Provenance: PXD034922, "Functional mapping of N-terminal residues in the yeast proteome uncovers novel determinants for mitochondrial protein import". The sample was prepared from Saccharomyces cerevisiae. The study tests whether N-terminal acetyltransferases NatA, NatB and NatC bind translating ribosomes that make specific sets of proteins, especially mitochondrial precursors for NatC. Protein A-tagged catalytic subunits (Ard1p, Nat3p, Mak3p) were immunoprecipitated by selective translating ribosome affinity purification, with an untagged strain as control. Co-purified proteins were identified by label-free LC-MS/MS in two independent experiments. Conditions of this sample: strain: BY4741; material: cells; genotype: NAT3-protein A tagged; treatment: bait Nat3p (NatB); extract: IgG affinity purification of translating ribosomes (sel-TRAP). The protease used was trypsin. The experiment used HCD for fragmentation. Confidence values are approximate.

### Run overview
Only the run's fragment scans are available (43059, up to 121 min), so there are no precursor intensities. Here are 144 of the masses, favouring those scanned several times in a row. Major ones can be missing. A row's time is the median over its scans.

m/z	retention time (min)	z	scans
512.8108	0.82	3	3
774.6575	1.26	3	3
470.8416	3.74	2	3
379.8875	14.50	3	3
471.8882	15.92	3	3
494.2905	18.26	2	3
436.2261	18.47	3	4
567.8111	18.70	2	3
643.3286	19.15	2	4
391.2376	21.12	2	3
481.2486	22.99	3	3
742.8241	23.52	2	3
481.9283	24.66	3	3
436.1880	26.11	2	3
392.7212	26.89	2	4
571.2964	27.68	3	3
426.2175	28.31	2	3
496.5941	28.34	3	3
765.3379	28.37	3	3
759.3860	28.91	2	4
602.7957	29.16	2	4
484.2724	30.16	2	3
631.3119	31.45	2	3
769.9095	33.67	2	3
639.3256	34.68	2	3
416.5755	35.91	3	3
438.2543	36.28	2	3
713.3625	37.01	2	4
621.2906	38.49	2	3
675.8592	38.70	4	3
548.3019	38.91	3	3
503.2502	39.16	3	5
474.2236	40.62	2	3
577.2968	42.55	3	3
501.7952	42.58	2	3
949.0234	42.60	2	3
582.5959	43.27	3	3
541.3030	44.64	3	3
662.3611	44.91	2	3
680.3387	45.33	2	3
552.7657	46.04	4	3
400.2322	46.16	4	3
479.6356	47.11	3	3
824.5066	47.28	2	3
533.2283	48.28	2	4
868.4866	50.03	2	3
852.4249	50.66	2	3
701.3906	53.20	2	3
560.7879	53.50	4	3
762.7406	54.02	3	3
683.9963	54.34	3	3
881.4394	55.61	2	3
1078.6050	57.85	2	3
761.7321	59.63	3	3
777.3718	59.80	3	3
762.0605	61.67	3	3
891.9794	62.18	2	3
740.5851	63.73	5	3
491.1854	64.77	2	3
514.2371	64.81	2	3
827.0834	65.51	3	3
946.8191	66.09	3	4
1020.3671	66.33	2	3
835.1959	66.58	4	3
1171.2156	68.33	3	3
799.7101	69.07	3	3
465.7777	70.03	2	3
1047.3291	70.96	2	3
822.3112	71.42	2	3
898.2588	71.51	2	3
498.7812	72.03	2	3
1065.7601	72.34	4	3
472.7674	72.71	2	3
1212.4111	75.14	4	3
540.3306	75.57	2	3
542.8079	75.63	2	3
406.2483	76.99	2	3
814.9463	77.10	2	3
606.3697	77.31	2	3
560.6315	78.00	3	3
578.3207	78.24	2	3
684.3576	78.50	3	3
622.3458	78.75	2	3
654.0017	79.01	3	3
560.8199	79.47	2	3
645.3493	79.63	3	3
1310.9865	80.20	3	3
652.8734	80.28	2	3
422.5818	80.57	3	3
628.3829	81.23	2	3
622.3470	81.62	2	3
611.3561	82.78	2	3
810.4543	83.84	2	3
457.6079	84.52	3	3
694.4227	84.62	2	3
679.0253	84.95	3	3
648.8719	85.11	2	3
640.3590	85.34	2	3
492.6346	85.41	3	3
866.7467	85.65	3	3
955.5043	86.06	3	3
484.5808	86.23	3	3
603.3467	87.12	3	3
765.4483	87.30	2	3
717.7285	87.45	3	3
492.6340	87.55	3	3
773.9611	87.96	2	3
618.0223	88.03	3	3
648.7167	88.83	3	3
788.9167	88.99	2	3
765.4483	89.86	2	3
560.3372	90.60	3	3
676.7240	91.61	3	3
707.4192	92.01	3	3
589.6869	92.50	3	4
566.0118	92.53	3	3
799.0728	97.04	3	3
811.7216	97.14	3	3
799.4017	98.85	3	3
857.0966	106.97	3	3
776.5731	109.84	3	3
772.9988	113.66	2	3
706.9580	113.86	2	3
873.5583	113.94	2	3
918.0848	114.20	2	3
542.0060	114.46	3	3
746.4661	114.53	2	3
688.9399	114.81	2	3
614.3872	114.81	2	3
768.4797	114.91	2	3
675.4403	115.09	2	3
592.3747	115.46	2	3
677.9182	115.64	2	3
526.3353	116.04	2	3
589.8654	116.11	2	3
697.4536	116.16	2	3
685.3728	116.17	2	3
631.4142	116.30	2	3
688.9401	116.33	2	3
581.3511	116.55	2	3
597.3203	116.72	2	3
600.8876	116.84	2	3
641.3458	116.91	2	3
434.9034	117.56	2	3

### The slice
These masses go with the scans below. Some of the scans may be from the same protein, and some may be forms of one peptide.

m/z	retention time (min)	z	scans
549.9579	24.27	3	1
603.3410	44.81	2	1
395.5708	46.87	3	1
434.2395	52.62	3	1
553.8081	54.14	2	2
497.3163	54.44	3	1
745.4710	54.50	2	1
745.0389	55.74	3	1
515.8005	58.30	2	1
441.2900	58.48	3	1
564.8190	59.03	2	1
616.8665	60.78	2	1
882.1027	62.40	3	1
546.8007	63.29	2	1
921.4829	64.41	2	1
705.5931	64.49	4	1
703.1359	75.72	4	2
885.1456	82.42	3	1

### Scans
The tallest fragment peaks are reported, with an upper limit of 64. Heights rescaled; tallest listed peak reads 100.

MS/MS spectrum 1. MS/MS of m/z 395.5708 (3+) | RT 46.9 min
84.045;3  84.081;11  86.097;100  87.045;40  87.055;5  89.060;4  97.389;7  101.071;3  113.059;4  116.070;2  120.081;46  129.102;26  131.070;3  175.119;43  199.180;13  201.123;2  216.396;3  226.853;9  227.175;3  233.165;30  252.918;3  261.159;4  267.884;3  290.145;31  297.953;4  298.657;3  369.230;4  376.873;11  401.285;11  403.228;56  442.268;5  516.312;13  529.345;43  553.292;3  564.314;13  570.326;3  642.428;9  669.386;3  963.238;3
Fragment ions:
* 175.119 = y1
* 290.145 = y2
* 403.228 = y3
* 516.312 = y4
* 442.268 = b4
* 669.386 = b6
* 199.180 = int IL-CO
* 227.175 = int IL
* 84.081 = imm(K-NH3)
* 86.097 = imm(L/I)
* 87.055 = imm(N)
Peptide matches:
  VKVDLNILDR: almost certain

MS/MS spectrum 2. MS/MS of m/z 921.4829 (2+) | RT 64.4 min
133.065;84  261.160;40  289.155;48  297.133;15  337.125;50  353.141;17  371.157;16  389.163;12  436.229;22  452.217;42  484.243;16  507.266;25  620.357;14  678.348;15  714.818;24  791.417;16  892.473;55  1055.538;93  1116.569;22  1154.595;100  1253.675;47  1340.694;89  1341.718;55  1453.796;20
Fragment ions:
* 678.348 = y6
* 791.417 = y7
* 892.473 = y8
* 1055.538 = y9
* 1154.595 = y10
* 1253.675 = y11
* 1340.694 = y12
* 1453.796 = y13
* 389.163 = b4
* 371.157 = b4-H2O
* 484.243 = b5-H2O
Peptide matches:
  ESATLSVVYTLDSSTLR: almost certain

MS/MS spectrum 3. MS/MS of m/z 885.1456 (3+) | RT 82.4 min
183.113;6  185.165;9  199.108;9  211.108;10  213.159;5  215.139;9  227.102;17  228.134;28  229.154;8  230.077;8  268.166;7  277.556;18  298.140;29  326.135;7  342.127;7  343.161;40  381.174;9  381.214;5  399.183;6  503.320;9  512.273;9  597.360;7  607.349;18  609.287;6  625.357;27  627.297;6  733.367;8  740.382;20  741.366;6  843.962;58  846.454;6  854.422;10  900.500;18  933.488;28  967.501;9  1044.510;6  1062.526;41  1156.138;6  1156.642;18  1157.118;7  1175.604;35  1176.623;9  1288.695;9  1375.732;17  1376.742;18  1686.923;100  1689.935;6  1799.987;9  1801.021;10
Fragment ions:
* 503.320 = y4
* 733.367 = y6
* 846.454 = y7
* 933.488 = y8
* 1062.526 = y9
* 1175.604 = y10
* 1288.695 = y11
* 1375.732 = y12
* 1686.923 = y15
* 843.962 = y15++
* 1799.987 = y16
* 900.500 = y16++
* 1156.138 = y21++
* 228.134 = b2
* 343.161 = b3
* 854.422 = b8
* 967.501 = b9
* 229.154 = y2-NH3
* 1044.510 = y9-H2O
* 211.108 = b2-NH3
* 326.135 = b3-NH3
* 199.108 = int PT
* 215.139 = int TL
* 227.102 = int PE
* 230.077 = int ND
* 298.140 = int PEA
* 342.127 = int DPE
* 399.183 = int PEAT
* 512.273 = int PEATL
* 625.357 = int PEATLL
* 1376.742 = y12 isotope
Peptide matches:
  INDPEATLLPTLSLLESLDDEKVK: almost certain

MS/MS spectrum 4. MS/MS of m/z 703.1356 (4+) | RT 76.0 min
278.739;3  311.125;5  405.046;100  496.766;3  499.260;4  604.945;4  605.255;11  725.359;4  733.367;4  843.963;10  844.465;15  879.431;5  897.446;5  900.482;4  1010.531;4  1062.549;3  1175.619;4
Compared with scan 3, this peptide measures about 156.10 Da heavier. Shared peaks include that scan's y6, y10 and y15++. Moved by the same mass: that scan's b3 to 499.260 (b4 here), b8 to 1010.531 (b9 here).
Fragment ions:
* 733.367 = y6
* 1175.619 = y10
* 843.963 = y15++
* 499.260 = b4
* 725.359 = b6
* 897.446 = b8
* 1010.531 = b9
* 879.431 = b8-H2O
* 496.766 = b9-H2O++
* 844.465 = y15++ isotope
Peptide matches:
  RINDPEATLLPTLSLLESLDDEKVK: highly likely

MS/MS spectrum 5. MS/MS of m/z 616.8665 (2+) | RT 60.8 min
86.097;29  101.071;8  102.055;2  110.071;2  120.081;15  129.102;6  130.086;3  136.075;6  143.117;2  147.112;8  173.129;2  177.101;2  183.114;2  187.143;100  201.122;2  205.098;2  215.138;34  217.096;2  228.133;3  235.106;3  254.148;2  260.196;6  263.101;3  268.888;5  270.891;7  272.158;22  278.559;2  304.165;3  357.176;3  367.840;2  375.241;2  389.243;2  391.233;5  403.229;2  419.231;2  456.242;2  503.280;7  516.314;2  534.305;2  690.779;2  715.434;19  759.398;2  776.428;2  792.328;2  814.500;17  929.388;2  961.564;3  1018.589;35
Fragment ions:
* 147.112 = y1
* 260.196 = y2
* 503.280 = y4
* 715.434 = y6
* 814.500 = y7
* 961.564 = y8
* 1018.589 = y9
* 215.138 = b2
* 272.158 = b3
* 419.231 = b4
* 129.102 = y1-H2O
* 130.086 = y1-NH3
* 254.148 = b3-H2O
* 187.143 = a2
* 391.233 = a4
* 177.101 = int GF-CO
* 205.098 = int GF
* 228.133 = int IN
* 304.165 = int GFV
* 357.176 = int INE
* 403.229 = int GFVV
* 456.242 = int VINE
* 86.097 = imm(L/I)
* 102.055 = imm(E)
* 120.081 = imm(F)
Peptide matches:
  TLGFVVINEIK: almost certain

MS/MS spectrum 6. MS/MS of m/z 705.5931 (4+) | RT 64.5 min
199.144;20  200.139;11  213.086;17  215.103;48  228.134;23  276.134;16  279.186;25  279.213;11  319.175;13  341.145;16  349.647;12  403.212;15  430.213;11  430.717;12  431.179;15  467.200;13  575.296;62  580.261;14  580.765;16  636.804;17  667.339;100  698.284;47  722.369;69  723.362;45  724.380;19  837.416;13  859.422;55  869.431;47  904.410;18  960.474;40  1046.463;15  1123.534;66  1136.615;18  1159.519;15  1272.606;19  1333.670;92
Fragment ions:
* 403.212 = y3
* 575.296 = y5
* 722.369 = y6
* 859.422 = y7
* 430.213 = y7++
* 960.474 = y8
* 1123.534 = y9
* 1333.670 = y11
* 667.339 = y11++
* 215.103 = b2
* 200.139 = int LN-CO
* 213.086 = int DP
* 228.134 = int LN
* 341.145 = int PDQ
* 698.284 = int PDQYGH
* 430.717 = y7++ isotope
Peptide matches:
  VDPDQYGHYALNLPIYTHFTAPMR: highly likely

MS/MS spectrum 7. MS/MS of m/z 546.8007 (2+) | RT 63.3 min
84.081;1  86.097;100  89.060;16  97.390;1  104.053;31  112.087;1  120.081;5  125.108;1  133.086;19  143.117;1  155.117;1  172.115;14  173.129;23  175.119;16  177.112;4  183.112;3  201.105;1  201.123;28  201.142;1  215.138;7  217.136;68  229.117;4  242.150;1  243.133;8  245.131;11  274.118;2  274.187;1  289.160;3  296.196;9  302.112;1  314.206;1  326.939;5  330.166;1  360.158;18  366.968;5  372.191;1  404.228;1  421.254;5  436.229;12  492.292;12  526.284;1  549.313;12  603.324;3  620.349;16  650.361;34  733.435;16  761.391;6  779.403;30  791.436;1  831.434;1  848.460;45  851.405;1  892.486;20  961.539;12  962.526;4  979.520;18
Fragment ions:
* 175.119 = y1
* 274.187 = y2
* 421.254 = y3
* 492.292 = y4
* 620.349 = y5
* 733.435 = y6
* 848.460 = y7
* 961.539 = y8
* 245.131 = b2
* 360.158 = b3
* 404.228 = y3-NH3
* 603.324 = y5-NH3
* 831.434 = y7-NH3
* 217.136 = a2
* 201.123 = int LD-CO
* 229.117 = int LD
* 242.150 = int LQ
* 86.097 = imm(L/I)
* 104.053 = imm(M)
* 112.087 = imm(R-NH3)
* 120.081 = imm(F)
Peptide matches:
  MLDLQAFVR: highly likely

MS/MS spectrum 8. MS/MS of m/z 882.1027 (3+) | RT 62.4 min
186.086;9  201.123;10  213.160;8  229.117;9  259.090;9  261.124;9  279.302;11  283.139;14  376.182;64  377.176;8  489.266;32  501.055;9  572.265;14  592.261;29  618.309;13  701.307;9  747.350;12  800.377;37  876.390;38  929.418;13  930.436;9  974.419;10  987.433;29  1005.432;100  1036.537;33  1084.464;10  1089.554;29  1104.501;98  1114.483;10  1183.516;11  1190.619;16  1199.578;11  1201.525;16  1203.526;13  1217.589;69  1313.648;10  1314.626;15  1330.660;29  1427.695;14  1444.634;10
Fragment ions:
* 376.182 = y3
* 489.266 = y4
* 618.309 = y5
* 747.350 = y6
* 876.390 = y7
* 1005.432 = y8
* 1104.501 = y9
* 1217.589 = y10
* 1330.660 = y11
* 572.265 = b5
* 701.307 = b6
* 800.377 = b7
* 929.418 = b8
* 1114.483 = b10
* 1201.525 = b11
* 1314.626 = b12
* 1427.695 = b13
* 987.433 = y8-H2O
* 1199.578 = y10-H2O
* 1313.648 = y11-NH3
* 1183.516 = b11-H2O
* 592.261 = b11-H2O++
* 186.086 = int GQ
* 201.123 = int SL
* 213.160 = int LV
* 229.117 = int VE
* 259.090 = int EE
Peptide matches:
  KNDDVEVEGQSLLLVEEEEINDK: almost certain

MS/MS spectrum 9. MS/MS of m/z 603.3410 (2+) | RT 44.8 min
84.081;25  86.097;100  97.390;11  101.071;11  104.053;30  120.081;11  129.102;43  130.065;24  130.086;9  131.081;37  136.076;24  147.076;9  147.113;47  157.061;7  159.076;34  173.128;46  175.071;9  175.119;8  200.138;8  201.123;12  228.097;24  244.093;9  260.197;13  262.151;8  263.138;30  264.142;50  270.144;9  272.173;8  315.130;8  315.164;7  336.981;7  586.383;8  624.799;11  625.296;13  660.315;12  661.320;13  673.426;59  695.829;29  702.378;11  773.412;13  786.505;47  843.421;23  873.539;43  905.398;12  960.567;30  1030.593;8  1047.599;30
Fragment ions:
* 147.113 = y1
* 260.197 = y2
* 586.383 = y5
* 673.426 = y6
* 786.505 = y7
* 873.539 = y8
* 960.567 = y9
* 1047.599 = y10
* 159.076 = b2
* 129.102 = y1-H2O
* 130.086 = y1-NH3
* 228.097 = b3-H2O
* 315.130 = b4-H2O
* 131.081 = a2
* 147.076 = int SS-CO
* 157.061 = int SS-H2O
* 173.128 = int SL-CO
* 175.071 = int SS
* 201.123 = int SL
* 315.164 = int SLN
* 84.081 = imm(K-NH3)
* 86.097 = imm(L/I)
Peptide matches:
  ASSSSLSLNVLK: almost certain

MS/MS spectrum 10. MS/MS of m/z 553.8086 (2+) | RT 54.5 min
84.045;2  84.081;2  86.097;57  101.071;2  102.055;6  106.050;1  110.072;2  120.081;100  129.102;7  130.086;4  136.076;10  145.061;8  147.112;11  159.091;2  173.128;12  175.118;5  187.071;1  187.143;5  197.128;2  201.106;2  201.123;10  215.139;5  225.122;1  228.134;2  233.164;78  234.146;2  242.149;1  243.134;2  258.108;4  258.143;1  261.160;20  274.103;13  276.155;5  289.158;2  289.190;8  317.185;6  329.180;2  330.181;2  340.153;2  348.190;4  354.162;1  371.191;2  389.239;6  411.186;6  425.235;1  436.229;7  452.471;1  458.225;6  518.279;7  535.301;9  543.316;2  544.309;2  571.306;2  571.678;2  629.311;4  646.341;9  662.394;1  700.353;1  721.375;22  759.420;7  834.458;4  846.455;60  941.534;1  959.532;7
Fragment ions:
* 147.112 = y1
* 276.155 = y2
* 389.239 = y3
* 518.279 = y4
* 646.341 = y5
* 759.420 = y6
* 846.455 = y7
* 959.532 = y8
* 261.160 = b2
* 348.190 = b3
* 129.102 = y1-H2O
* 130.086 = y1-NH3
* 258.143 = y2-H2O
* 629.311 = y5-NH3
* 941.534 = y8-H2O
* 330.181 = b3-H2O
* 233.164 = a2
* 173.128 = int LS-CO
* 201.123 = int LS
* 215.139 = int EL-CO
* 225.122 = int EL-H2O
* 242.149 = int LQ
* 243.134 = int EL
* 258.108 = int QE
* 329.180 = int SLQ
* 371.191 = int LQE
* 458.225 = int SLQE
* 84.045 = imm(E-H2O)
* 84.081 = imm(K-NH3)
* 86.097 = imm(L/I)
* 101.071 = imm(Q)
* 102.055 = imm(E)
* 120.081 = imm(F)
Peptide matches:
  FLSLQELEK: almost certain

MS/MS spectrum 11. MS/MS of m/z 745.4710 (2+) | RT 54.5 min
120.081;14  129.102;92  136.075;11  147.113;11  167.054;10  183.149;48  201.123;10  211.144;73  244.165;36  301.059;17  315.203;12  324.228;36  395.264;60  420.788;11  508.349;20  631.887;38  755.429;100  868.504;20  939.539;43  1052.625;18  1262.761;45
Fragment ions:
* 147.113 = y1
* 244.165 = y2
* 315.203 = y3
* 755.429 = y7
* 868.504 = y8
* 939.539 = y9
* 1052.625 = y10
* 1262.761 = y12
* 631.887 = y12++
* 129.102 = y1-H2O
* 211.144 = b2-NH3
* 324.228 = int PLI
* 395.264 = int PLIA
* 508.349 = int PLIAI
Peptide matches:
  KVPLIAIPTELAPK: almost certain

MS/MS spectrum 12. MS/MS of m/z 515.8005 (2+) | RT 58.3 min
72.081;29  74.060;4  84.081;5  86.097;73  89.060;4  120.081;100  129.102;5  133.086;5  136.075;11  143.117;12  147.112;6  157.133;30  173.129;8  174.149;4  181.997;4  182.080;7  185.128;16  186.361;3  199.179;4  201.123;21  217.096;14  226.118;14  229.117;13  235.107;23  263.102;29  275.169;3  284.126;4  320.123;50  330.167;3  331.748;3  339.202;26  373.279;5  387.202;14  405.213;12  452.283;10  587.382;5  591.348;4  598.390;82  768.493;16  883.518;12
Fragment ions:
* 147.112 = y1
* 373.279 = y3
* 598.390 = y5
* 768.493 = y7
* 883.518 = y8
* 263.102 = b2
* 320.123 = b3
* 129.102 = y1-H2O
* 235.107 = a2
* 226.118 = int PQ
* 339.202 = int IPQ
* 452.283 = int IPQL
* 84.081 = imm(K-NH3)
* 86.097 = imm(L/I)
* 120.081 = imm(F)
Peptide matches:
  FDGIPQLLK: almost certain

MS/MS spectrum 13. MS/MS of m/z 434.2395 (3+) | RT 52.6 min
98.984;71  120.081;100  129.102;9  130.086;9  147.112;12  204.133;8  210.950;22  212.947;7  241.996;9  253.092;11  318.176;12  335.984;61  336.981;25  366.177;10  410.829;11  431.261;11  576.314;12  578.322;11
Fragment ions:
* 147.112 = y1
* 204.133 = y2
* 318.176 = y3
* 431.261 = y4
* 578.322 = y5
* 366.177 = b3
* 576.314 = b5
* 129.102 = y1-H2O
* 130.086 = y1-NH3
* 253.092 = int DH
* 120.081 = imm(F)
Peptide matches:
  LDHPLFFLNGK: almost certain

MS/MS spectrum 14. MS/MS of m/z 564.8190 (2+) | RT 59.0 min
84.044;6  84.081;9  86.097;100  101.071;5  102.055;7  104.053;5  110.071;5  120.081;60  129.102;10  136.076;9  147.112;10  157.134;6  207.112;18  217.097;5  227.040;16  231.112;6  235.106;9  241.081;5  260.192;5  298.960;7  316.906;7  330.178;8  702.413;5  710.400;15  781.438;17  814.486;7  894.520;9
Fragment ions:
* 147.112 = y1
* 260.192 = y2
* 710.400 = y6
* 781.438 = y7
* 894.520 = y8
* 235.106 = b2
* 129.102 = y1-H2O
* 217.097 = b2-H2O
* 330.178 = b3-H2O
* 207.112 = a2
* 84.081 = imm(K-NH3)
* 86.097 = imm(L/I)
* 120.081 = imm(F)
* 136.076 = imm(Y)
Peptide matches:
  FSLAYSSLLK: almost certain

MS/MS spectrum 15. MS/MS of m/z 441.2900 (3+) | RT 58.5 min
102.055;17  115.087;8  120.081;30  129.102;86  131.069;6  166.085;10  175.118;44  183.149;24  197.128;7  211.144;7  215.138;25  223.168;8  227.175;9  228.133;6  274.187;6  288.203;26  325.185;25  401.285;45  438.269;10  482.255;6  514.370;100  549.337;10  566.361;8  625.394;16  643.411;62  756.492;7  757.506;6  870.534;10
Fragment ions:
* 175.118 = y1
* 288.203 = y2
* 401.285 = y3
* 514.370 = y4
* 643.411 = y5
* 756.492 = y6
* 870.534 = y7
* 566.361 = b5
* 625.394 = y5-H2O
* 549.337 = b5-NH3
* 183.149 = int PL-CO
* 211.144 = int PL
* 227.175 = int IL
* 228.133 = int LN
* 325.185 = int PLN
* 438.269 = int PLNI
* 102.055 = imm(E)
Peptide matches:
  LKPLNIEILLR: almost certain

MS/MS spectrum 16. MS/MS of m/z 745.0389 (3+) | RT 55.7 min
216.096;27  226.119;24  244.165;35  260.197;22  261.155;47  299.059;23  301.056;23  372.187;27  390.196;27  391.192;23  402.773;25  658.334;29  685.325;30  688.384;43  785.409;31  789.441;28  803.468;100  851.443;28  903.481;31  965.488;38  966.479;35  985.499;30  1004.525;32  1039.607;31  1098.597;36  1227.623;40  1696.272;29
Fragment ions:
* 260.197 = y2
* 789.441 = y7
* 903.481 = y8
* 1004.525 = y9
* 688.384 = b6
* 851.443 = b7
* 965.488 = b8
Peptide matches:
  KIQNFGYNFDTNTADELIK via the M+2 peak: highly likely

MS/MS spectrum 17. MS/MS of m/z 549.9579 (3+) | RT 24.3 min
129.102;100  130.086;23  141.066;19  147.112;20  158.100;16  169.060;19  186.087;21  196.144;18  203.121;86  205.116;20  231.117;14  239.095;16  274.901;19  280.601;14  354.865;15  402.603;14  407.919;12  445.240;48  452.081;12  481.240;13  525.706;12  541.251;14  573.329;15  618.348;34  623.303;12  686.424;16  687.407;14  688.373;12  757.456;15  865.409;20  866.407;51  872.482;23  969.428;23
Fragment ions:
* 147.112 = y1
* 445.240 = y4
* 573.329 = y5
* 686.424 = y6
* 757.456 = y7
* 872.482 = y8
* 688.373 = y13++
* 186.087 = b2
* 129.102 = y1-H2O
* 130.086 = y1-NH3
* 169.060 = b2-NH3
Peptide matches:
  ANSSTTTLDAIKPNSK: almost certain

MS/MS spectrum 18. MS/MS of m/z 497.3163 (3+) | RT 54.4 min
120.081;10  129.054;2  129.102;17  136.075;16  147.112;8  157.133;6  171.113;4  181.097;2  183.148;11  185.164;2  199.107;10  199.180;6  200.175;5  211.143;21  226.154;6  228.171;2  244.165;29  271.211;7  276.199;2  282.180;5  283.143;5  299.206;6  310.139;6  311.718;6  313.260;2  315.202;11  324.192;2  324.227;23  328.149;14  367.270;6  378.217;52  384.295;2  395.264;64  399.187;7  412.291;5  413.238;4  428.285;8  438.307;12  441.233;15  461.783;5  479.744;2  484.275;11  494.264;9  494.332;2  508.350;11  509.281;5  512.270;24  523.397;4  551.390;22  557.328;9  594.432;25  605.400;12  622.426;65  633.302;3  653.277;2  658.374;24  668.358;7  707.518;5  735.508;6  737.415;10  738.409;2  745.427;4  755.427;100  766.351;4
Same neutral mass as scan 11, in a different charge state and at about the same time. Shared peaks include that scan's y1, y2, y3 and y7.
Fragment ions:
* 147.112 = y1
* 244.165 = y2
* 315.202 = y3
* 428.285 = y4
* 557.328 = y5
* 658.374 = y6
* 755.427 = y7
* 378.217 = y7++
* 228.171 = b2
* 438.307 = b4
* 551.390 = b5
* 276.199 = b5++
* 622.426 = b6
* 311.718 = b6++
* 735.508 = b7
* 129.102 = y1-H2O
* 226.154 = y2-H2O
* 737.415 = y7-H2O
* 211.143 = b2-NH3
* 605.400 = b6-NH3
* 200.175 = a2
* 523.397 = a5
* 594.432 = a6
* 707.518 = a7
* 171.113 = int PT-CO
* 181.097 = int PT-H2O
* 199.107 = int PT
* 282.180 = int AIP
* 310.139 = int PTE-H2O
* 324.227 = int PLI
* 328.149 = int PTE
* 395.264 = int PLIA
* 441.233 = int IPTE
* 508.350 = int PLIAI
* 512.270 = int PTELA
Peptide matches:
  KVPLIAIPTELAPK: almost certain

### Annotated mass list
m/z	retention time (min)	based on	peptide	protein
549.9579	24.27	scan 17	ANSSTTTLDAIKPNSK	YHR097C
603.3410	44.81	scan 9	ASSSSLSLNVLK	ALK1
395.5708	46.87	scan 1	VKVDLNILDR	SSD1
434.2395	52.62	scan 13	LDHPLFFLNGK	ALK1
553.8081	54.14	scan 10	FLSLQELEK	ALK1
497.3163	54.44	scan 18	KVPLIAIPTELAPK	SSD1
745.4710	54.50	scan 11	KVPLIAIPTELAPK	SSD1
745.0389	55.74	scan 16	KIQNFGYNFDTNTADELIK via the M+2 peak	SSD1
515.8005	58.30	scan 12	FDGIPQLLK	ALK1
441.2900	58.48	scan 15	LKPLNIEILLR	VPS38
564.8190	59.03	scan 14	FSLAYSSLLK	VPS38
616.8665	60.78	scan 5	TLGFVVINEIK	SSD1
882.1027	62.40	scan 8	KNDDVEVEGQSLLLVEEEEINDK	SSD1
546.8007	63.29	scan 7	MLDLQAFVR	YME2
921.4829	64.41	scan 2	ESATLSVVYTLDSSTLR	SSD1
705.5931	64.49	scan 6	VDPDQYGHYALNLPIYTHFTAPMR	SSD1
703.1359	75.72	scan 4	RINDPEATLLPTLSLLESLDDEKVK	SSD1
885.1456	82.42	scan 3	INDPEATLLPTLSLLESLDDEKVK	SSD1

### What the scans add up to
- Scans 1, 2, 3, 4, 5, 6, 8, 11, 16 and 18: 9 peptides of Protein SSD1 (SSD1, P24276). These scans cover residues 512-534, 590-603, 779-795, 844-887, 925-943 and 976-999 of its 1250 residues.
- Scans 9, 10, 12 and 13: 4 peptides of Serine/threonine-protein kinase Haspin homolog ALK1 (ALK1, P43633). These scans cover residues 350-361, 526-534, 542-550 and 645-655 of its 760 residues.
- Scans 14 and 15: 2 peptides of Vacuolar protein sorting-associated protein 38 (VPS38, Q05919). These scans cover residues 177-186 and 337-347 of its 439 residues.